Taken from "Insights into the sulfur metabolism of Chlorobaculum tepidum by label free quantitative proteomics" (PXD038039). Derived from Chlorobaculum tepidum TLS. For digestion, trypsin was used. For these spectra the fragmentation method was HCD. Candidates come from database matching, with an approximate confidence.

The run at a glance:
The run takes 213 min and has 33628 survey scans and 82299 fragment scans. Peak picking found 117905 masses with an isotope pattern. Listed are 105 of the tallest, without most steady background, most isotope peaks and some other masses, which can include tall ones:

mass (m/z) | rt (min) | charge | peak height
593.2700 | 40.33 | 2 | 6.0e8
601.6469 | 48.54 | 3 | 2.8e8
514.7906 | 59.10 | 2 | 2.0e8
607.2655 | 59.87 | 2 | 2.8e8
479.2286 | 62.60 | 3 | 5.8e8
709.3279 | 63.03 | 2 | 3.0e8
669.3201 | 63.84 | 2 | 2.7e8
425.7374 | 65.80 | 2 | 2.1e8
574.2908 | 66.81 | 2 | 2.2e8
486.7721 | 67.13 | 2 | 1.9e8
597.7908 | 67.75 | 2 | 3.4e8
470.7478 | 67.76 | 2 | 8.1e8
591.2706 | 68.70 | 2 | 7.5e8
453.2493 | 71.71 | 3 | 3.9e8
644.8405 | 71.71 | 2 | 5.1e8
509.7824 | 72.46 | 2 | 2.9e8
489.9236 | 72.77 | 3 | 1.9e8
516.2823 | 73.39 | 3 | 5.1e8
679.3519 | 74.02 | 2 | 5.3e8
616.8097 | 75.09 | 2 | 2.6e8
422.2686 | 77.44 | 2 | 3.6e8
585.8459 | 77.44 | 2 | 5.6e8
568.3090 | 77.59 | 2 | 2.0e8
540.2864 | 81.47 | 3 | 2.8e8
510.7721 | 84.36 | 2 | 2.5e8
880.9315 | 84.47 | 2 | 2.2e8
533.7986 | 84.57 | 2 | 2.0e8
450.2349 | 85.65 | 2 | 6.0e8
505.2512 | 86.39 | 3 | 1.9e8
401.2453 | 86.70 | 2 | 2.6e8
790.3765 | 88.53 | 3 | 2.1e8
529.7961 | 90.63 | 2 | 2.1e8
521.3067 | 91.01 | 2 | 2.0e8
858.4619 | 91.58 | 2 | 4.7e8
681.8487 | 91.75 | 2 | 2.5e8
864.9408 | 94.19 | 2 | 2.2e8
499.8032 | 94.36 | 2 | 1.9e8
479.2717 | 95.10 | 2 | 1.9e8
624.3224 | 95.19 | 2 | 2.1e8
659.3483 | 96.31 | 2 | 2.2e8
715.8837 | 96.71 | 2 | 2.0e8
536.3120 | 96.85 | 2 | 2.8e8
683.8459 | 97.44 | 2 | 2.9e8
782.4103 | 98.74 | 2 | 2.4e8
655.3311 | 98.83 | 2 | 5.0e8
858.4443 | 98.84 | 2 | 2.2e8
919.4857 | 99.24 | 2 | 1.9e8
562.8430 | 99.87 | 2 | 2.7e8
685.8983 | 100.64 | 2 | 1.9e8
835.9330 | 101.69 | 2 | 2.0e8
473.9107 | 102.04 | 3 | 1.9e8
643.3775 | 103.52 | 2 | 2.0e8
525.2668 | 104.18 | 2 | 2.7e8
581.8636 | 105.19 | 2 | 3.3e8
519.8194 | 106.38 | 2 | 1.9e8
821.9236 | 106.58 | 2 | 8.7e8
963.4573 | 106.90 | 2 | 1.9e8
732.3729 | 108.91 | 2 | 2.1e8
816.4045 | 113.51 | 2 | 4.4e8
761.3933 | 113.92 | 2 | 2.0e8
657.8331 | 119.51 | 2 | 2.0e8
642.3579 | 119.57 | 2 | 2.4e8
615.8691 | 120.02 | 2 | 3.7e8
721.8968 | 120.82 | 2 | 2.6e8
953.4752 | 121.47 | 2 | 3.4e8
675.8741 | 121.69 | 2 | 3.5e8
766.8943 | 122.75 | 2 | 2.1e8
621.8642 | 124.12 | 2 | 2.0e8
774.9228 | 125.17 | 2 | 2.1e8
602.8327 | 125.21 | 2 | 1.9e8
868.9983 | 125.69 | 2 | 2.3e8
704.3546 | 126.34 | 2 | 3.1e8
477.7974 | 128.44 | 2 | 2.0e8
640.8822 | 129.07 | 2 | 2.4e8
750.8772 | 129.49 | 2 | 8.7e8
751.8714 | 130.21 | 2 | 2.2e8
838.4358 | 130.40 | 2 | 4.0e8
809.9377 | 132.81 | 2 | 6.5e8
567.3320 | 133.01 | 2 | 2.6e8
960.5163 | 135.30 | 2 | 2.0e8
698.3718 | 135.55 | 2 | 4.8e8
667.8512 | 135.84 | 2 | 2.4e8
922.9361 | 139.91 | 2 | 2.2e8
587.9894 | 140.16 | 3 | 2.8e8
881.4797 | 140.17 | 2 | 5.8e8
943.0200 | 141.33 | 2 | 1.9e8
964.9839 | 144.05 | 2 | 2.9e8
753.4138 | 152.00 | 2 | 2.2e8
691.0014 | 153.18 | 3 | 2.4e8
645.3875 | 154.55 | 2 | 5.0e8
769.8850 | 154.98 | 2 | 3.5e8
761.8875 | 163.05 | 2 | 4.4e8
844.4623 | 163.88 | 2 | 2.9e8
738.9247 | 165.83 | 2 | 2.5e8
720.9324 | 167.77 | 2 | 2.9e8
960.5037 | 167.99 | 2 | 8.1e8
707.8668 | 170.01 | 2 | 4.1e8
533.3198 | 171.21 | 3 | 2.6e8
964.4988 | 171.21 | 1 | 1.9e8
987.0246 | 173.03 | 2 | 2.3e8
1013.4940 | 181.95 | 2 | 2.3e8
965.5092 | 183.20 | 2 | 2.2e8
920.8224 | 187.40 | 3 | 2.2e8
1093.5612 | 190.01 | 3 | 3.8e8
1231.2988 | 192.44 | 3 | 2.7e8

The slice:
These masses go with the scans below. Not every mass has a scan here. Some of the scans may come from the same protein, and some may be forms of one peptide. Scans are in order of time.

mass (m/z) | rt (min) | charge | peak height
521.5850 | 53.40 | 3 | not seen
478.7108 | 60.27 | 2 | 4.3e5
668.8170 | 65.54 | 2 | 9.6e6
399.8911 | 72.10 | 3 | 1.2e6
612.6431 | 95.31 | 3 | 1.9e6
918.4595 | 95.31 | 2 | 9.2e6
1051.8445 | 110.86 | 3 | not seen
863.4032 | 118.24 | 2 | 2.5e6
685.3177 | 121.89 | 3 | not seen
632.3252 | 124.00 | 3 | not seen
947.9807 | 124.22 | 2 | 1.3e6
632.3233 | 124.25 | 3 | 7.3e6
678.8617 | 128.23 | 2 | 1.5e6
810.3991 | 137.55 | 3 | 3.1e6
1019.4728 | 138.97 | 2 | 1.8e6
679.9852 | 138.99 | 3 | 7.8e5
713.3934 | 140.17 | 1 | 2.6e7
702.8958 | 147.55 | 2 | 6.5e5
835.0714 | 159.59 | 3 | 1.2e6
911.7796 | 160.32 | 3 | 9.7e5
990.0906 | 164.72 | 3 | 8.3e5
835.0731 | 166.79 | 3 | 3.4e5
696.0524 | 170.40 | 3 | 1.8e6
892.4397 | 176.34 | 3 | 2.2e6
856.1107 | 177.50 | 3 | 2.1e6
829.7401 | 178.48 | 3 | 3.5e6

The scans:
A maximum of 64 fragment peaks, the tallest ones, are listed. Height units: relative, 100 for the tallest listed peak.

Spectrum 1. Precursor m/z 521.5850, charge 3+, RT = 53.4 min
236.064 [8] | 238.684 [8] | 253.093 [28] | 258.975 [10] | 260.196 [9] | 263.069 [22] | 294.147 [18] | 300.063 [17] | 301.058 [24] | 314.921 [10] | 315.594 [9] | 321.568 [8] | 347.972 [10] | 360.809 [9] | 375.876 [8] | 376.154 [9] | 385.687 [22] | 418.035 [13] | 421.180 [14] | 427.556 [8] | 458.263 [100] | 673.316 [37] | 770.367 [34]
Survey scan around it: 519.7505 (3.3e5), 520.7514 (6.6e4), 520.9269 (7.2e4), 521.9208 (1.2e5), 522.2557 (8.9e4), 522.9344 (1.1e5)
Ion assignments: 253.093 b2+; 385.687 y7++; 421.180 b4+; 673.316 y6+; 770.367 y7+
Candidate sequences:
  DHPALTGTPPEEGNK (90%)

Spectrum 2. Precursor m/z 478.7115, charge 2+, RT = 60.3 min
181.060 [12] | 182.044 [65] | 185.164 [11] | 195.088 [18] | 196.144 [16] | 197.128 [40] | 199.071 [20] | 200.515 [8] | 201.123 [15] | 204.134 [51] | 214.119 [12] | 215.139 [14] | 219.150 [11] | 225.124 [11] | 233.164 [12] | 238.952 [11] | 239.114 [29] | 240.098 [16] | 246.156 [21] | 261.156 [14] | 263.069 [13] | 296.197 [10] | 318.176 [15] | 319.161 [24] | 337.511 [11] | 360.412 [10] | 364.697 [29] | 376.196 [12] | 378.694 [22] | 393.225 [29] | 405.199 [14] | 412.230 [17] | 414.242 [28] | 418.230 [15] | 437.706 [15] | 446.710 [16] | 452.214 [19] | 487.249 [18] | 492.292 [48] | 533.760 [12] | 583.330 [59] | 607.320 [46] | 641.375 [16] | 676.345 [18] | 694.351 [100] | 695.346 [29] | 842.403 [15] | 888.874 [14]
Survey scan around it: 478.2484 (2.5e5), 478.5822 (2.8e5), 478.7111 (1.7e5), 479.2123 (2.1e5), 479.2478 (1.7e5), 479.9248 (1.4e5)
Ion assignments: 199.071 b2-CH4SO+; 246.156 y2+; 263.069 b2+; 376.196 y3-NH3+; 393.225 y3+; 446.710 prec-CH4SO++; 492.292 y4+; 607.320 y5+; 676.345 y6-H2O+; 694.351 y6+
Candidate sequences:
  DM[+15.9949]SDVFAR (99%)

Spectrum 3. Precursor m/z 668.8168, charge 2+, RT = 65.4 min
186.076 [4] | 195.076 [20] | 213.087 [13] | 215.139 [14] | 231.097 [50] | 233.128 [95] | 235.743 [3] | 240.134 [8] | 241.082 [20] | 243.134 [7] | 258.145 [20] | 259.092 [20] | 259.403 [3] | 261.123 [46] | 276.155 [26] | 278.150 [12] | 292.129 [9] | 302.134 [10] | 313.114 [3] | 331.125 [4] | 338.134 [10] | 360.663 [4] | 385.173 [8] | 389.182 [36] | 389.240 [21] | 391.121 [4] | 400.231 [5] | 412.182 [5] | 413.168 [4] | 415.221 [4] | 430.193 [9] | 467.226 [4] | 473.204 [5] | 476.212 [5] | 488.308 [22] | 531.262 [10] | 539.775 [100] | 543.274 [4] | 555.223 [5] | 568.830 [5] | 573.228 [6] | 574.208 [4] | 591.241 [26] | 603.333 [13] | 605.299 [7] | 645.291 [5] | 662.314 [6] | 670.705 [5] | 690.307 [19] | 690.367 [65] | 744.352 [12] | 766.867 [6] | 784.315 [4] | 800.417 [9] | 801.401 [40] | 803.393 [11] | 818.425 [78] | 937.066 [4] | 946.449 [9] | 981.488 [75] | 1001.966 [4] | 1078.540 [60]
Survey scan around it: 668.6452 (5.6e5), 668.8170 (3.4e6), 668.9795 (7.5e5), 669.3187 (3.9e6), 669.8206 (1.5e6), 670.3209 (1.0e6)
Ion assignments: 215.139 int(IE-CO); 231.097 a2+; 233.128 int(PY-CO); 241.082 b2-H2O+; 243.134 int(IE); 258.145 y2-H2O+; 259.092 b2+; 261.123 int(PY); 276.155 y2+; 292.129 int(YQ); 302.134 int(SDV); 313.114 int(QSD-H2O); 331.125 int(QSD); 338.134 b3-H2O+; 389.182 int(PYQ); 389.240 y3+; 415.221 int(SDVI); 430.193 int(QSDV); 476.212 int(PYQS); 488.308 y4+; 531.262 y9-NH3++; 539.775 y9++; 591.241 int(PYQSD); 603.333 y5+; 690.307 int(PYQSDV); 690.367 y6+; 800.417 y7-H2O+; 801.401 y7-NH3+; 818.425 y7+; 981.488 y8+; 1078.540 y9+
Candidate sequences:
  EEPYQSDVIEK (99%)

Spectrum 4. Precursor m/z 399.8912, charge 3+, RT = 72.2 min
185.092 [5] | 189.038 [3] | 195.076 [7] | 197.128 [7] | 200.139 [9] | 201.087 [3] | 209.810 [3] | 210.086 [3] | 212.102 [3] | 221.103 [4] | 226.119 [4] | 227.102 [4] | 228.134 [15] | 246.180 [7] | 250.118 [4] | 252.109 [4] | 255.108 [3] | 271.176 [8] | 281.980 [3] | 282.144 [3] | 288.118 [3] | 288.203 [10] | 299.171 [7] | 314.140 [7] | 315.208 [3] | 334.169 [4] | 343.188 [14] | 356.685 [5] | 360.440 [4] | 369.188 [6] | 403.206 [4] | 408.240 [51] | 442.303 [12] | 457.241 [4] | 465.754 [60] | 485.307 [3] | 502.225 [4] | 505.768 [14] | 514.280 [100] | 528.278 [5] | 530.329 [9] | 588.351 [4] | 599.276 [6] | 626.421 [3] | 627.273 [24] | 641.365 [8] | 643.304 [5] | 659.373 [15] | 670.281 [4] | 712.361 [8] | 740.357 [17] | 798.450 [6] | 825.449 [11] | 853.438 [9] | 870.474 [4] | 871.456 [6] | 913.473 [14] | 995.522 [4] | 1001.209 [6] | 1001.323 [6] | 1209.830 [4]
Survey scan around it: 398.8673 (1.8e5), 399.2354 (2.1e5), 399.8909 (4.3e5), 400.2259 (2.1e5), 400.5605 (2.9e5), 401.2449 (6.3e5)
Ion assignments: 197.128 int(VP); 271.176 y2-NH3+; 288.203 y2+; 343.188 y8+++; 369.188 int(PDR); 408.240 y6++; 457.241 y7-NH3++; 465.754 y7++; 505.768 y8-NH3++; 514.280 y8++; 528.278 int(REEL); 530.329 y4+; 627.273 int(PDREE); 641.365 y5-H2O+; 659.373 y5+; 740.357 int(PDREEL); 798.450 y6-NH3+; 913.473 y7-NH3+
Candidate sequences:
  AVPDREELLR (99%)

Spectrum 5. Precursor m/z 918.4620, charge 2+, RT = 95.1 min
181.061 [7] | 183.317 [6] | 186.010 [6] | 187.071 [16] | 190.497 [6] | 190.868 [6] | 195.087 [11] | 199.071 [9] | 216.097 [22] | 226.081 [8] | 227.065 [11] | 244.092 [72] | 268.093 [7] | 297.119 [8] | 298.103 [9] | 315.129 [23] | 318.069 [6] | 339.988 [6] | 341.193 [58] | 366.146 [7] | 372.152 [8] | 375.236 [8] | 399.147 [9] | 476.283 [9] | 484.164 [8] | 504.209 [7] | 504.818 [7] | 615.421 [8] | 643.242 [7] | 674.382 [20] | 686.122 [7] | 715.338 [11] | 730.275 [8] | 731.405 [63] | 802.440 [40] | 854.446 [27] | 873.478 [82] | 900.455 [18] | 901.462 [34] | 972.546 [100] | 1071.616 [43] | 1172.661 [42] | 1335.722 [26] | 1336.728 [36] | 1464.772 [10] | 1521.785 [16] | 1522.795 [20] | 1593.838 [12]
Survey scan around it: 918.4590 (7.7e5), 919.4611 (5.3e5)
Ion assignments: 187.071 int(GE); 216.097 a2+; 226.081 b2-H2O+; 227.065 b2-NH3+; 244.092 b2+; 297.119 b3-H2O+; 298.103 b3-NH3+; 315.129 b3+; 372.152 b4+; 375.236 y3+; 476.283 y4+; 484.164 b5-NH3+; 674.382 y6+; 731.405 y7+; 802.440 y8+; 873.478 y9+; 972.546 y10+; 1071.616 y11+; 1172.661 y12+; 1335.722 y13+; 1336.728 y13+ 13C; 1464.772 y14+; 1521.785 y15+; 1522.795 y15+ 13C
Candidate sequences:
  NEAGEYTVVAAGPTTSIR (99%)

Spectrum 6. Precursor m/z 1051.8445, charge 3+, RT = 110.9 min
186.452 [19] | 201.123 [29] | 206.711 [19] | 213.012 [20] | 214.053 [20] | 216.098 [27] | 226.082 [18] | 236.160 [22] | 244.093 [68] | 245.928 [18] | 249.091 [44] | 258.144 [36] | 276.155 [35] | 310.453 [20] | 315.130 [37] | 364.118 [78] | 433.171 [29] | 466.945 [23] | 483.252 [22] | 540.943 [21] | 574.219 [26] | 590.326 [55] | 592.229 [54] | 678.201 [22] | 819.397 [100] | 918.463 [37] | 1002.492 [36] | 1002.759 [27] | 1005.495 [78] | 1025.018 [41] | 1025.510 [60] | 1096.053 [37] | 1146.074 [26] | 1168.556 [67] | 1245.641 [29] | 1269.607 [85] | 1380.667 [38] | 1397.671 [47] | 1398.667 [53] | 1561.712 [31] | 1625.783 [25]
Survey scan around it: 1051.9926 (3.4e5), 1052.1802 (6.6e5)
Ion assignments: 216.098 a2+; 226.082 b2-H2O+; 244.093 b2+; 258.144 y2-H2O+; 276.155 y2+; 315.130 b3+; 1025.018 y18++; 1096.053 y20++; 1168.556 b22++; 1245.641 y23++
Candidate sequences:
  NEAGEYTVVAAGPTTSIREEPYQSDVIEK (90%)
Likely also present: TM[+15.9949]DLDLQTYSVGGDSTINR (2+, m/z 1051.49): 249.091 b2+; 364.118 b3+; 590.326 y5+; 592.229 b5+; 819.397 y8+; 918.463 y9+; 1005.495 y10+; 1269.607 y12+; 1397.671 y13+; 1625.783 y15+

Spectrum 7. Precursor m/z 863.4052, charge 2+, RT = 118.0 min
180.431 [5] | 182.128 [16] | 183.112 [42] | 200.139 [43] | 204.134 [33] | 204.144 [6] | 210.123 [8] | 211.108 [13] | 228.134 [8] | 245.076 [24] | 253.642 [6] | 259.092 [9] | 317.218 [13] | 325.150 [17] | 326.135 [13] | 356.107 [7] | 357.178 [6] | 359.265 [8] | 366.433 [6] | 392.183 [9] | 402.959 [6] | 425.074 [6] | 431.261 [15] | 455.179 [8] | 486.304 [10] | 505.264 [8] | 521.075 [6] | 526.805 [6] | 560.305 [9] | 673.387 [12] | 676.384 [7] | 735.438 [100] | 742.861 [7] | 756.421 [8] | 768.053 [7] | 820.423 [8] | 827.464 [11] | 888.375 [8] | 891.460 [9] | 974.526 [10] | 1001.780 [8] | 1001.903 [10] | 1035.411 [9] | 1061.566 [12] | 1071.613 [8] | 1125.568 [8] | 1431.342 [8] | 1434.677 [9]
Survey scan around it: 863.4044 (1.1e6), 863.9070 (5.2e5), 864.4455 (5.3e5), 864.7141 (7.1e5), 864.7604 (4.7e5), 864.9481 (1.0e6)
Ion assignments: 200.139 a2+; 204.134 y2+; 210.123 b2-H2O+; 211.108 b2-NH3+; 228.134 b2+; 317.218 y3+; 325.150 b3-H2O+; 326.135 b3-NH3+; 357.178 int(LEN); 431.261 y4+; 455.179 b4-NH3+; 560.305 y5+; 673.387 y6+; 756.421 y7-CH4SO+; 820.423 y7+; 827.464 y8-CH4SO+; 888.375 b8-H2O+; 891.460 y8+; 974.526 y9-CH4SO+; 1035.411 b9-H2O+; 1061.566 y10-CH4SO+; 1125.568 y10+; 1434.677 y13-CH4SO+
Candidate sequences:
  QVDEESFAM[+15.9949]LENIGK (99%)

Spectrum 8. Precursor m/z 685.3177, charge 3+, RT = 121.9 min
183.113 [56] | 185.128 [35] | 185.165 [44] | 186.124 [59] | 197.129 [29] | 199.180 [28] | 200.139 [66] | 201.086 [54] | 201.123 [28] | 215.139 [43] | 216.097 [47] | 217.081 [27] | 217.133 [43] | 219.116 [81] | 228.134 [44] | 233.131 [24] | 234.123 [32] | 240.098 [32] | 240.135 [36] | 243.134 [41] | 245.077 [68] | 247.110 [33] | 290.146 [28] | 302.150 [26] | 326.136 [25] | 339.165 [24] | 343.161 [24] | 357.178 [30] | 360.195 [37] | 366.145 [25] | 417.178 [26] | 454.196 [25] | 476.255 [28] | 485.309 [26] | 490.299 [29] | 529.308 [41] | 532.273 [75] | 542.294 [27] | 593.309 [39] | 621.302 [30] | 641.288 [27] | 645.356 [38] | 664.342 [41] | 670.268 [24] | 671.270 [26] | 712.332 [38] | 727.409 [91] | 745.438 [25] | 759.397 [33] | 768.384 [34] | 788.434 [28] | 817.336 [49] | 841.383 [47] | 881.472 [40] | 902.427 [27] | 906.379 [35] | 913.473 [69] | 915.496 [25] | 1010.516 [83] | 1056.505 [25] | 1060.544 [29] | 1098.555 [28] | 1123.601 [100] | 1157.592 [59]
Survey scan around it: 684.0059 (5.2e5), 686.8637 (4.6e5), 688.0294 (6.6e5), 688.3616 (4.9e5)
Compared with scan 7, this peptide measures about 328.14 Da heavier. Shared peaks include that scan's b2+. Shifted by that mass: that scan's y2+ to 532.273 (y5+ here), y3+ to 645.356 (y6+ here), y4+ to 759.397 (y7+ here).
Ion assignments: 200.139 a2+; 201.086 y2-NH3+; 228.134 b2+; 326.136 b3-NH3+; 343.161 b3+; 454.196 b4-H2O+; 532.273 y5+; 645.356 y6+; 670.268 b6-H2O+; 759.397 y7+; 817.336 b7-H2O+; 906.379 b8+
Candidate sequences:
  QVDEESFAM[+15.9949]LENIGKEQA (90%)

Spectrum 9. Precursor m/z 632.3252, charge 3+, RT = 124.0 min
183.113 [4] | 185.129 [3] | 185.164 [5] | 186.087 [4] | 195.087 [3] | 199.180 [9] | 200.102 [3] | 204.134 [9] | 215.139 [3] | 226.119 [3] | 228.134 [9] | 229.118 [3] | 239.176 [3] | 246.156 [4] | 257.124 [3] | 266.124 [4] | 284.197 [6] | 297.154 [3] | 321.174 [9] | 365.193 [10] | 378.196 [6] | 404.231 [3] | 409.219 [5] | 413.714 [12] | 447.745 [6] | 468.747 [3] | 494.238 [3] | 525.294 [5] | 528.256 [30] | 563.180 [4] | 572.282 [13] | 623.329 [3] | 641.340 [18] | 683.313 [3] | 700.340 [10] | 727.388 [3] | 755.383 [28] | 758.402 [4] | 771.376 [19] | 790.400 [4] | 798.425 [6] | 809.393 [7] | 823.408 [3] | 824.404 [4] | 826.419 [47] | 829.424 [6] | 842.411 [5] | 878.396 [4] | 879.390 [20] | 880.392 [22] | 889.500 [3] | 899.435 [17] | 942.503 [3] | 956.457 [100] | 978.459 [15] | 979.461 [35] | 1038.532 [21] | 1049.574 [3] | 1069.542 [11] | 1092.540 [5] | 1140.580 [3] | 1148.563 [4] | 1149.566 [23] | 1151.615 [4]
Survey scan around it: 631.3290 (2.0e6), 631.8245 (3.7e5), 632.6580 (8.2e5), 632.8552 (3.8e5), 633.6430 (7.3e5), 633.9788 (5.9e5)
Ion assignments: 185.129 int(AI); 186.087 int(NA); 195.087 b2+; 200.102 int(AQ); 228.134 int(LN); 246.156 y2+; 257.124 int(GGAA); 266.124 b3+; 321.174 b6++; 365.193 b4+; 378.196 b7++; 409.219 y3+; 413.714 b8++; 528.256 b5+; 572.282 y4+; 623.329 b6-H2O+; 641.340 b6+; 683.313 y5-NH3+; 700.340 y5+; 727.388 a7+; 755.383 b7+; 771.376 y6+; 798.425 a8+; 809.393 b8-NH3+; 826.419 b8+; 842.411 y7+; 899.435 y8+; 956.457 y9+; 1069.542 y10+; 1140.580 y11+
Candidate sequences:
  HGAVYLNAIGGAAQYYAR (99%)

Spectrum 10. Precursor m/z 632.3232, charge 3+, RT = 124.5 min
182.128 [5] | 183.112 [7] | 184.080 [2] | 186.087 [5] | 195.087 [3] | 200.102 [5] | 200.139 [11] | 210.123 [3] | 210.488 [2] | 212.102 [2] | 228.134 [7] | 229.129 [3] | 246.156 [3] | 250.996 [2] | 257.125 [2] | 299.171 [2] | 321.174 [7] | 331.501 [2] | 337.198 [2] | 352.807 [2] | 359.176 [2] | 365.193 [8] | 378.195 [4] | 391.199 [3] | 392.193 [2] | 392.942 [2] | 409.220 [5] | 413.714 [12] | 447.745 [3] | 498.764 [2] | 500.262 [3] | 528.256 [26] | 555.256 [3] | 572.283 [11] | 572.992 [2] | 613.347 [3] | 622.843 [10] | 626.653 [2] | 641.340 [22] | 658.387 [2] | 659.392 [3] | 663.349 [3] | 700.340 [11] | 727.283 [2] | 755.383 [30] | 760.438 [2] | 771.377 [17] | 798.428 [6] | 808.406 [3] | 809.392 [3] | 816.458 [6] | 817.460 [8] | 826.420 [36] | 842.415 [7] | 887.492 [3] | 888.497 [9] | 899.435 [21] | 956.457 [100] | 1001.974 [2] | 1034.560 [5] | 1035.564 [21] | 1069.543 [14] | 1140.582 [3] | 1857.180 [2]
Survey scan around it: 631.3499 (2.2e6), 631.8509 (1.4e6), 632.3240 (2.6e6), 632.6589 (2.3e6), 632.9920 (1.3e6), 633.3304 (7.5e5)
The same precursor as scan 9. The peaks in common include scan 9's y4+, y5+, y6+, y7+, y8+, y9+, y10+ and y11+.
Ion assignments: 186.087 int(NA); 195.087 b2+; 200.102 int(AQ); 200.139 int(LN-CO); 228.134 int(LN); 229.129 y2-NH3+; 246.156 y2+; 257.125 int(GGAA); 299.171 int(LNA); 321.174 b6++; 337.198 a4+; 365.193 b4+; 378.195 b7++; 391.199 int(YLN); 392.193 y3-NH3+; 409.220 y3+; 413.714 b8++; 498.764 b10++; 500.262 a5+; 528.256 b5+; 555.256 y4-NH3+; 572.283 y4+; 613.347 a6+; 626.653 prec-NH3+++; 641.340 b6+; 700.340 y5+; 755.383 b7+; 771.377 y6+; 798.428 a8+; 808.406 b8-H2O+; 809.392 b8-NH3+; 826.420 b8+; 842.415 y7+; 899.435 y8+; 956.457 y9+; 1069.543 y10+; 1140.582 y11+
Candidate sequences:
  HGAVYLNAIGGAAQYYAR (99%)

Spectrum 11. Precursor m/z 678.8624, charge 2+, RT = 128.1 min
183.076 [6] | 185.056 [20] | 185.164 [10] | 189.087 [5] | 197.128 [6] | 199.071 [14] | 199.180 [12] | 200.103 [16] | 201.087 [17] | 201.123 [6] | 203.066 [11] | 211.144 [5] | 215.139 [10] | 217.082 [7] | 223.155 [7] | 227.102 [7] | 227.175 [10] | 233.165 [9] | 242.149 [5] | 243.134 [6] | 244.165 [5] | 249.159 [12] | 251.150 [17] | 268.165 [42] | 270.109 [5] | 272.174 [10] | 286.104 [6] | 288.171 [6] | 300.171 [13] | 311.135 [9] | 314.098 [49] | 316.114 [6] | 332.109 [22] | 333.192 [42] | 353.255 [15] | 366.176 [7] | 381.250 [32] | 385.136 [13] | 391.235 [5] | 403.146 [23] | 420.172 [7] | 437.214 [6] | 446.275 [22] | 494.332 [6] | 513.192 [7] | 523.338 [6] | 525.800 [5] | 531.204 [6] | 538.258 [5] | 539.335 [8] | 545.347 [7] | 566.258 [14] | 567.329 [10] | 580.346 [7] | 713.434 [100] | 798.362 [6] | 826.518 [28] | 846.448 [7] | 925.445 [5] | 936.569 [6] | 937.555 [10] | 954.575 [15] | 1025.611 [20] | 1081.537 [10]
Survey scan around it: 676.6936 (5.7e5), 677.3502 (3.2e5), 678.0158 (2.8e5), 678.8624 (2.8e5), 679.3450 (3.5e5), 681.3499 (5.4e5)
Ion assignments: 183.076 int(EA-H2O); 185.056 b2-H2O+; 189.087 int(SE-CO); 199.071 int(SE-H2O); 200.103 int(AQ); 201.087 int(EA); 203.066 b2+; 211.144 int(IP); 217.082 int(SE); 242.149 int(QI); 268.165 int(PAV); 272.174 int(IW-CO); 300.171 int(IW); 314.098 b3-H2O+; 332.109 b3+; 333.192 y2+; 381.250 int(IPAV); 385.136 b4-H2O+; 403.146 b4+; 446.275 y3+; 513.192 b5-H2O+; 531.204 b5+; 545.347 y4+; 567.329 int(PAVIW); 713.434 y6+; 826.518 y7+; 937.555 y8-NH3+; 954.575 y8+; 1025.611 y9+
Candidate sequences:
  DSEAQIPAVIWK (99%)

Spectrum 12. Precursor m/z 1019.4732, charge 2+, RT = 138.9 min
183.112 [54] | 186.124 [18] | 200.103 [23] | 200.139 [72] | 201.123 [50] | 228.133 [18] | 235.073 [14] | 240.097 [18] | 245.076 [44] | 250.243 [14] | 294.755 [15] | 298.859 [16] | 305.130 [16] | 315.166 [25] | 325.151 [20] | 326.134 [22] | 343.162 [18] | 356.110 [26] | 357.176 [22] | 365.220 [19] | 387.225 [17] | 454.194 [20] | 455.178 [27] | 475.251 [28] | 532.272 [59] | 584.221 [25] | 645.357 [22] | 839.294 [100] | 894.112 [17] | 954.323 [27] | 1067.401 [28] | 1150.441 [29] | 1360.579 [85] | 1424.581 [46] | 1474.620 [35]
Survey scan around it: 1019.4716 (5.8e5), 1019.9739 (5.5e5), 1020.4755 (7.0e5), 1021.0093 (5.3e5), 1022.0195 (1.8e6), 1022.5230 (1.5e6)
Relative to scan 8, this peptide measures about 16.00 Da lighter. Shared peaks include that scan's b2+, b3+, y5+ and y6+.
Ion assignments: 200.103 y2-H2O+; 200.139 a2+; 228.133 b2+; 315.166 a3+; 325.151 b3-H2O+; 326.134 b3-NH3+; 343.162 b3+; 357.176 int(LEN); 454.194 b4-H2O+; 455.178 b4-NH3+; 475.251 y4+; 532.272 y5+; 584.221 b5-NH3+; 645.357 y6+
Candidate sequences:
  QVDEESFAMLENIGKEQA (90%)

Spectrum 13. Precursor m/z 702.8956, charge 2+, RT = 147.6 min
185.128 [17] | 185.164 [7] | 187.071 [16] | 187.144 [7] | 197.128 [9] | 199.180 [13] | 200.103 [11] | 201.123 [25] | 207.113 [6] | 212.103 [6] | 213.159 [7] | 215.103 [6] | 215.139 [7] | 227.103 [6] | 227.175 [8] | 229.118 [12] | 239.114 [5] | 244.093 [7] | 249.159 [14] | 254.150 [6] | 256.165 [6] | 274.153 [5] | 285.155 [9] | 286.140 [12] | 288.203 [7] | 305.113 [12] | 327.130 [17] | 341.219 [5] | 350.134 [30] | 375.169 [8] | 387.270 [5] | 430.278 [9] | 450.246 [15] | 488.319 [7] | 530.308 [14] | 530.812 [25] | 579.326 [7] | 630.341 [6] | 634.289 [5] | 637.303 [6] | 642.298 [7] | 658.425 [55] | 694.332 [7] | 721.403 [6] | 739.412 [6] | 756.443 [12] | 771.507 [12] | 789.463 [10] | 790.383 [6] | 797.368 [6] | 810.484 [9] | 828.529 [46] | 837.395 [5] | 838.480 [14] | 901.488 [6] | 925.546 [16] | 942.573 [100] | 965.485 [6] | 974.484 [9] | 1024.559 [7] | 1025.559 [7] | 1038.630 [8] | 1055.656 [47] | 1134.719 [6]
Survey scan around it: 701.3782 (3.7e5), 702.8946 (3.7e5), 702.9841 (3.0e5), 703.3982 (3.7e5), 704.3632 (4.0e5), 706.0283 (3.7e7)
Ion assignments: 185.164 int(VI-CO); 187.071 b2+; 187.144 int(LT-CO); 197.128 int(LT-H2O); 201.123 int(TV); 213.159 int(VI); 215.139 int(LT); 285.155 int(LNG); 288.203 y2+; 341.219 int(GLGL); 350.134 b3+; 387.270 y3+; 488.319 y4+; 634.289 b6+; 658.425 y6+; 771.507 y7+; 828.529 y8+; 925.546 y9-NH3+; 942.573 y9+; 1038.630 y10-NH3+; 1055.656 y10+
Candidate sequences:
  DAYLNGLGLTVIR (99%)

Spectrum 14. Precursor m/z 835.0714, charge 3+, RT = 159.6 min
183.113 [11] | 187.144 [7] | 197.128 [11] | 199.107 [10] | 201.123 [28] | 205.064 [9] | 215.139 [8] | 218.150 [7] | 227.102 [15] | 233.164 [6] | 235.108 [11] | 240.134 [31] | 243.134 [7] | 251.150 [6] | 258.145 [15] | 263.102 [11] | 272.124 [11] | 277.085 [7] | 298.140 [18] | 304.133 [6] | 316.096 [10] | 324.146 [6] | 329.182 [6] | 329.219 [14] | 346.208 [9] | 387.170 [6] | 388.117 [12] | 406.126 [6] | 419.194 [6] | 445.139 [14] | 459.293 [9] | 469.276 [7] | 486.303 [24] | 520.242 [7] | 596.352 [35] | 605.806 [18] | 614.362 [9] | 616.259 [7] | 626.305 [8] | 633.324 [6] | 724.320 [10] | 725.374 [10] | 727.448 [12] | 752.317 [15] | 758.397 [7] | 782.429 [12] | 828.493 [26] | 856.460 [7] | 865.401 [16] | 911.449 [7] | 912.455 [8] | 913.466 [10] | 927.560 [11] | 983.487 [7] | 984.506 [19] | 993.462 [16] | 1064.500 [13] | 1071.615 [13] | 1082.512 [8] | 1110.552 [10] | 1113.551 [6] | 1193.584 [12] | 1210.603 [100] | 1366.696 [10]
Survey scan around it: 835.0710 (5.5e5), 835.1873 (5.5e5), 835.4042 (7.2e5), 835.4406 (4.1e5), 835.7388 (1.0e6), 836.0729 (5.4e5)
Ion assignments: 183.113 b2-H2O+; 197.128 int(VP); 199.107 int(PE-CO); 201.123 b2+; 205.064 int(M[+15.9949]G); 215.139 int(LE-CO); 218.150 y2+; 227.102 int(PE); 235.108 int(DF-CO); 240.134 b3-H2O+; 243.134 int(LE); 251.150 int(HL); 258.145 b3+; 263.102 int(DF); 272.124 int(GVD); 277.085 int(EM[+15.9949]); 298.140 int(PEA); 304.133 int(M[+15.9949]GV); 324.146 int(WH); 329.182 y3-NH3+; 346.208 y3+; 388.117 int(EEM[+15.9949]-H2O); 406.126 int(EEM[+15.9949]); 419.194 int(GVDF); 459.293 y4+; 596.352 y5+; 605.806 y10++; 752.317 int(PEAMWH); 782.429 y6+; 913.466 y7+; 984.506 y8+; 1113.551 y9+; 1193.584 y10-NH3+; 1210.603 y10+; 1366.696 y12+
Candidate sequences:
  VTGVDFLEEM[+15.9949]GVPEAMWHLQAK (99%)
Likely also present: LNNHFVWAQYKIPVYSSAM[+15.9949]GSVTLQPTLR (4+, m/z 834.93): 486.303 y4+; 614.362 y5+; 626.305 b5+; 725.374 b6+; 727.448 y6+; 828.493 y7+; 911.449 b7+; 927.560 y8+; 1071.615 y10+; 1110.552 b9+

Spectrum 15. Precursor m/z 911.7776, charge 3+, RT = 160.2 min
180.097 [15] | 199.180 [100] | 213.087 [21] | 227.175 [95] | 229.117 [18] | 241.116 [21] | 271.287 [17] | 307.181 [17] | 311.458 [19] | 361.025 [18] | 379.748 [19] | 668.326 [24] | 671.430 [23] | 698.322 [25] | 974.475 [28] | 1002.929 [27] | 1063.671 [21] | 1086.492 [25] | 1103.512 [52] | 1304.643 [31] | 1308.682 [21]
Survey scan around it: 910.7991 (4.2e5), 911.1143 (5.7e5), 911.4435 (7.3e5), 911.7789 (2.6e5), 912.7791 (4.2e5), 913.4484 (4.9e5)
Ion assignments: none made
Candidate sequences: not identified

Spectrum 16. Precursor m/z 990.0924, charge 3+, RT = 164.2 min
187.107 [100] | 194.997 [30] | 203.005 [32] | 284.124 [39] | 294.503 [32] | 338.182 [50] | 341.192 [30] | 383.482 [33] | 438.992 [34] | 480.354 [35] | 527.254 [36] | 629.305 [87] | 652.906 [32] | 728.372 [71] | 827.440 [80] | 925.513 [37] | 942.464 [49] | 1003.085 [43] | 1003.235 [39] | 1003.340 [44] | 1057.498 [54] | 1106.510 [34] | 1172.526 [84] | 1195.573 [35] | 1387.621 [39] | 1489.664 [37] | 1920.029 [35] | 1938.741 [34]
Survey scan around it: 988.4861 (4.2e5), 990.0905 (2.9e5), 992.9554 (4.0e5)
Ion assignments: none made
Candidate sequences: unidentified
Several fragments fit a peptide of similar m/z: DVSYFGDADQFSFTGSADDDVVYQYR (3+, m/z 989.76): 338.182 y2+; 629.305 y4+; 728.372 y5+; 827.440 y6+; 942.464 y7+; 1057.498 y8+; 1172.526 y9+; 1387.621 y12+

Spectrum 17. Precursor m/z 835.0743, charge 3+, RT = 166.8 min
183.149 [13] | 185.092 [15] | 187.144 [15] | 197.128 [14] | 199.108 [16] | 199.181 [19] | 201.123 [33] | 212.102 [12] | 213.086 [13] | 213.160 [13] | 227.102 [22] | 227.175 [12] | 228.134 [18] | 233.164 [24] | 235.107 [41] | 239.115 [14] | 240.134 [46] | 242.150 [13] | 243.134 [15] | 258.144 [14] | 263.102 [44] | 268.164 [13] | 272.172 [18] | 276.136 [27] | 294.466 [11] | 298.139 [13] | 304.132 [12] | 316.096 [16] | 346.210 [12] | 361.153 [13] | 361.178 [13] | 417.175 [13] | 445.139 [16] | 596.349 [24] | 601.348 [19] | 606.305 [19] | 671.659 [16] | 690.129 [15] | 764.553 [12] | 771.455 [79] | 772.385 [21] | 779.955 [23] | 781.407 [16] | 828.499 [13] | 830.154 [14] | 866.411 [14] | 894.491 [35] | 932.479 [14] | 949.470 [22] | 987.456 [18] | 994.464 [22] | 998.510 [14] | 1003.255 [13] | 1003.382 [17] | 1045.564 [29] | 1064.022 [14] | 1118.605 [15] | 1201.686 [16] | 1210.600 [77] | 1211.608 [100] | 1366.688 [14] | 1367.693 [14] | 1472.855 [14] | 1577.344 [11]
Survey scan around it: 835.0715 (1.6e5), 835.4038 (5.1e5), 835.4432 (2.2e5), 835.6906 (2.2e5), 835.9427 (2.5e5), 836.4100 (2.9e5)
Same precursor as scan 14, but 7 min later. Shared peaks include that scan's b2+, b3+, y3+, y5+, y10+ and y12+.
Ion assignments: 201.123 b2+; 240.134 b3-H2O+; 258.144 b3+; 346.210 y3+; 596.349 y5+; 1210.600 y10+; 1211.608 y10+ 13C; 1366.688 y12+; 1367.693 y12+ 13C
Candidate sequences:
  VTGVDFLEEM[+15.9949]GVPEAMWHLQAK (90%)

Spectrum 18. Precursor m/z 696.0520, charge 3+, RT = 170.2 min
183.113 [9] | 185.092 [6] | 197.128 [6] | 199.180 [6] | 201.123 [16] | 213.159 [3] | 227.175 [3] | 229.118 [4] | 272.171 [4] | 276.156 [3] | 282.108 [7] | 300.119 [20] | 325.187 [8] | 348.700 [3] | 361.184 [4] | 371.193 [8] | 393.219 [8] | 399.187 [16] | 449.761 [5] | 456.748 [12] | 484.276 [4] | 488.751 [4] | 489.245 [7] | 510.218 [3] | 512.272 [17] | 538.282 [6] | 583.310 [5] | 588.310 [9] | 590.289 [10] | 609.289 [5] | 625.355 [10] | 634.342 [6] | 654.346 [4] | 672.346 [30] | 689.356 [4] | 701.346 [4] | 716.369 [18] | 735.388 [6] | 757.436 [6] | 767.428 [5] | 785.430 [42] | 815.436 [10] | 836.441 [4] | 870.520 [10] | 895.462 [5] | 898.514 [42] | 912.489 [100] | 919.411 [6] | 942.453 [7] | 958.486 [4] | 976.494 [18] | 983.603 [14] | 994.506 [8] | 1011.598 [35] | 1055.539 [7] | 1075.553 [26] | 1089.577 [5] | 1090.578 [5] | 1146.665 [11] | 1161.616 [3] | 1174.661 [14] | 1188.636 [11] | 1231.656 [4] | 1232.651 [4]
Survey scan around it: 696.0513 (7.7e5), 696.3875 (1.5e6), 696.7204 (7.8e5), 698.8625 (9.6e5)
Ion assignments: 197.128 int(PV); 199.180 int(LL-CO); 227.175 int(LL); 325.187 int(PVQ); 361.184 y3+; 393.219 b7++; 449.761 b8++; 456.748 y8++; 489.245 y4+; 538.282 y9++; 588.310 y5+; 672.346 b6+; 716.369 y6+; 757.436 a7+; 785.430 b7+; 815.436 y7+; 870.520 a8+; 895.462 y8-NH3+; 898.514 b8+; 912.489 y8+; 983.603 a9+; 1011.598 b9+; 1075.553 y9+; 1146.665 a10+; 1174.661 b10+; 1188.636 y10+
Candidate sequences:
  RFPAAELLLYPVQVQGER (99%)
Likely also present: KGNADLLDDLIDDVGADATR (3+, m/z 696.35): 590.289 y6+; 689.356 y7+; 919.411 y9+; 942.453 b9+; 1055.539 b10+

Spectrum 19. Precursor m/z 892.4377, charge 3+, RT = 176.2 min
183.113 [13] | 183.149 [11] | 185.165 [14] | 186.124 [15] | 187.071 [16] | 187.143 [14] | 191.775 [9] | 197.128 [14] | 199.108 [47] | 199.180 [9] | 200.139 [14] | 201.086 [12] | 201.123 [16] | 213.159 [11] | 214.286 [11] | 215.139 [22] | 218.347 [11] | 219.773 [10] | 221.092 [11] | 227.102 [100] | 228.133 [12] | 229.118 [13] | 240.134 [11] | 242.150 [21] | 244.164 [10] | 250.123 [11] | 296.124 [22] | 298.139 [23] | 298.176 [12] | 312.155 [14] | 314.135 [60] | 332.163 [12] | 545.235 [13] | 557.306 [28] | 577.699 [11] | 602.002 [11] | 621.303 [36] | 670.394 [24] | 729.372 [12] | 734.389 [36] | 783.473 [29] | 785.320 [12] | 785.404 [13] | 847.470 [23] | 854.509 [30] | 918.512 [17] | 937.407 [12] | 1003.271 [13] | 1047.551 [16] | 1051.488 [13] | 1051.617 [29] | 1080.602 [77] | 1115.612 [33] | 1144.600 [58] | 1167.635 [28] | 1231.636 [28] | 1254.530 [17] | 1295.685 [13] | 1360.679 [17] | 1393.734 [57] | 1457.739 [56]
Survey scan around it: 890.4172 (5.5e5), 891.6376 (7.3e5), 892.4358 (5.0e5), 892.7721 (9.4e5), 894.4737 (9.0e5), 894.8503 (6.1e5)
Ion assignments: none made
Candidate sequences: not identified
Several fragments fit a peptide of similar m/z: LQNEGYNVGELPESPEALLAM[+15.9949]LDR (3+, m/z 892.11): 242.150 b2+; 621.303 y5+; 734.389 y6+; 847.470 y7+; 918.512 y8+; 1047.551 y9+; 1144.600 y10+; 1231.636 y11+; 1360.679 y12+; 1457.739 y13+

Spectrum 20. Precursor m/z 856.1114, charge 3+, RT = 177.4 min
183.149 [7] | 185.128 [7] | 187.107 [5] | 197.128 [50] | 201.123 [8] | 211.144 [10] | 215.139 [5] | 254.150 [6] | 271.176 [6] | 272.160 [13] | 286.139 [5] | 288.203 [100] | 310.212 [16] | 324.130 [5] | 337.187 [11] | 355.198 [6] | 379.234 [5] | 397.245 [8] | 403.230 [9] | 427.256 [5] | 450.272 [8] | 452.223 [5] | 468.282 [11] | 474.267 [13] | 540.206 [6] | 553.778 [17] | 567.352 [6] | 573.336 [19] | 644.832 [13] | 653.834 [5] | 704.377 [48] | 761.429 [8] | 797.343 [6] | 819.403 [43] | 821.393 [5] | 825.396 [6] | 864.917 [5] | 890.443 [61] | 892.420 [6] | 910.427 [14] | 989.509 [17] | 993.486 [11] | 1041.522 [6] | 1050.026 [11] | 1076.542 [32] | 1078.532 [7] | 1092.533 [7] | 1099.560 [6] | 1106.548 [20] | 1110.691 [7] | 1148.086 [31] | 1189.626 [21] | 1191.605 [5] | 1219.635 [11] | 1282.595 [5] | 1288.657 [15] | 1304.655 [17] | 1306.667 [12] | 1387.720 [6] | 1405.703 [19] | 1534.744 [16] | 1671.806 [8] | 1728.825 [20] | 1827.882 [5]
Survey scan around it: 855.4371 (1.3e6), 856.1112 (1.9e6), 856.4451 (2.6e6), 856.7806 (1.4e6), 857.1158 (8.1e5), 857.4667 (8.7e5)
Ion assignments: 183.149 int(IP-CO); 185.128 int(AI); 187.107 int(SV); 197.128 int(PV); 201.123 int(IS); 211.144 int(IP); 254.150 b3-H2O+; 271.176 y2-NH3+; 272.160 b3+; 286.139 int(VAD); 288.203 y2+; 310.212 int(IPV); 324.130 int(GHE); 397.245 int(PVIS); 403.230 y3+; 450.272 b5-H2O+; 468.282 b5+; 474.267 y4+; 567.352 int(PVISAV); 573.336 y5+; 704.377 y6+; 819.403 y7+; 864.917 y16++; 890.443 y8+; 989.509 y9+; 993.486 y19++; 1041.522 y20-NH3++; 1050.026 y20++; 1076.542 y10+; 1099.560 y21++; 1148.086 y22++; 1189.626 y11+; 1304.655 y12+; 1405.703 y13+; 1534.744 y14+; 1671.806 y15+; 1728.825 y16+; 1827.882 y17+
Candidate sequences:
  SAIPVISAVGHETDLSVADMVADLR (99%)

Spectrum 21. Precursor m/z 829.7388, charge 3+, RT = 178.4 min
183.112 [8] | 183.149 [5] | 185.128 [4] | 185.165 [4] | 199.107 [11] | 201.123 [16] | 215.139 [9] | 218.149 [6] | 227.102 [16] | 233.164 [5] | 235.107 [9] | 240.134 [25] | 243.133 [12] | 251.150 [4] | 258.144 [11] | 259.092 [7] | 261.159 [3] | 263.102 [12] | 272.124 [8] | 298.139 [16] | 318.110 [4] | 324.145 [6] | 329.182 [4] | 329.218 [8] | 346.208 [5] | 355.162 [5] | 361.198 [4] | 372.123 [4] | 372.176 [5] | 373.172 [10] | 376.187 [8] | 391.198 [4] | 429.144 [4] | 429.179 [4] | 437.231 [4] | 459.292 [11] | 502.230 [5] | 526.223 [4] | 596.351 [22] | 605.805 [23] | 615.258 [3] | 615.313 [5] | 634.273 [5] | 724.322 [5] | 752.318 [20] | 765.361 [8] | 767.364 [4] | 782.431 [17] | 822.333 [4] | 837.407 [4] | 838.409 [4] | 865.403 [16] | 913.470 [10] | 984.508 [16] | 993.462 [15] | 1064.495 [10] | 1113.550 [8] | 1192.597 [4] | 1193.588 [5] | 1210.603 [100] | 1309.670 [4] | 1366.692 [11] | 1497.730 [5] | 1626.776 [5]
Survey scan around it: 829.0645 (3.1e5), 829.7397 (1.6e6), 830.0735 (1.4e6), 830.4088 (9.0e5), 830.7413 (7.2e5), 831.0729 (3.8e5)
Against scan 14, the neutral mass is about 16.00 Da lighter. Recurring here: scan 14's y5+, y6+, y7+, y8+, y9+, y10+, y10++ and y12+.
Ion assignments: 183.112 b2-H2O+; 199.107 int(PE-CO); 201.123 b2+; 215.139 int(LE-CO); 218.149 y2+; 227.102 int(PE); 233.164 int(FL-CO); 235.107 int(DF-CO); 240.134 b3-H2O+; 243.133 int(LE); 251.150 int(HL); 258.144 b3+; 259.092 int(EE); 261.159 int(FL); 263.102 int(DF); 272.124 int(GVD); 298.139 int(PEA); 318.110 int(EMG); 324.145 int(WH); 329.182 y3-NH3+; 346.208 y3+; 372.176 int(LEE); 373.172 int(TGVD); 376.187 int(DFL); 429.179 int(PEAM); 437.231 int(WHL); 459.292 y4+; 526.223 int(AMWH); 596.351 y5+; 605.805 y10++; 615.258 int(PEAMW); 752.318 int(PEAMWH); 782.431 y6+; 913.470 y7+; 984.508 y8+; 1113.550 y9+; 1192.597 y10-H2O+; 1210.603 y10+; 1309.670 y11+; 1366.692 y12+; 1497.730 y13+; 1626.776 y14+
Candidate sequences:
  VTGVDFLEEMGVPEAMWHLQAK (99%)

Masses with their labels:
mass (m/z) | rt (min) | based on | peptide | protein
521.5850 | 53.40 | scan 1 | DHPALTGTPPEEGNK | DUF559 domain-containing protein (Q8KBB0)
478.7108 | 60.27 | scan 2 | DM[+15.9949]SDVFAR | xseA
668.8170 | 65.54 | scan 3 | EEPYQSDVIEK | fumA
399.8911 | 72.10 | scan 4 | AVPDREELLR | xseA
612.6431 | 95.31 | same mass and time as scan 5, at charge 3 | NEAGEYTVVAAGPTTSIR | fumA
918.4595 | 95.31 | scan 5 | NEAGEYTVVAAGPTTSIR | fumA
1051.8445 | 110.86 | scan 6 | NEAGEYTVVAAGPTTSIREEPYQSDVIEK | fumA
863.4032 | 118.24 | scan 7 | QVDEESFAM[+15.9949]LENIGK | fumA
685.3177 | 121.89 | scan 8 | QVDEESFAM[+15.9949]LENIGKEQA | fumA
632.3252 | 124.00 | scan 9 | HGAVYLNAIGGAAQYYAR | fumA
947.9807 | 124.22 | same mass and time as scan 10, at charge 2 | HGAVYLNAIGGAAQYYAR | fumA
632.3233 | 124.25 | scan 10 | HGAVYLNAIGGAAQYYAR | fumA
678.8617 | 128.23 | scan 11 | DSEAQIPAVIWK | xseA
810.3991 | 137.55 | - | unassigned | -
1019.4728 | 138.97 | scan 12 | QVDEESFAMLENIGKEQA | fumA
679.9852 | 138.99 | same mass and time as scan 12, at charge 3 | QVDEESFAMLENIGKEQA | fumA
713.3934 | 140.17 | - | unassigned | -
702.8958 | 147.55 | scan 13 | DAYLNGLGLTVIR | DUF559 domain-containing protein (Q8KBB0)
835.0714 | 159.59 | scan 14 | VTGVDFLEEM[+15.9949]GVPEAMWHLQAK | fumA
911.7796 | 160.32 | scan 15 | unassigned | -
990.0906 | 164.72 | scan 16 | unassigned | -
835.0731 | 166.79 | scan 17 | VTGVDFLEEM[+15.9949]GVPEAMWHLQAK | fumA
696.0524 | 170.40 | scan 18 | RFPAAELLLYPVQVQGER | xseA
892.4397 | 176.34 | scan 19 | unassigned | -
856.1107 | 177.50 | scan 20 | SAIPVISAVGHETDLSVADMVADLR | xseA
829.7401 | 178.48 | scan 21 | VTGVDFLEEMGVPEAMWHLQAK | fumA

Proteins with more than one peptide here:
- Scans 1 and 13: 2 peptides of DUF559 domain-containing protein (CT1879, Q8KBB0). These scans cover residues 88-100 and 119-133 of its 193 residues.
- Scans 2, 4, 11, 18 and 20: 5 peptides of Exodeoxyribonuclease 7 large subunit (xseA, Q8KBF9). These scans cover residues 49-60, 151-176, 228-252 and 263-272 of its 398 residues.
- Scans 3, 5, 6, 7, 8, 9, 10, 12, 14, 17 and 21: 7 peptides of Fumarate hydratase class I (fumA, Q8KE57). These scans cover residues 374-402, 425-442, 447-468 and 486-503 of its 503 residues.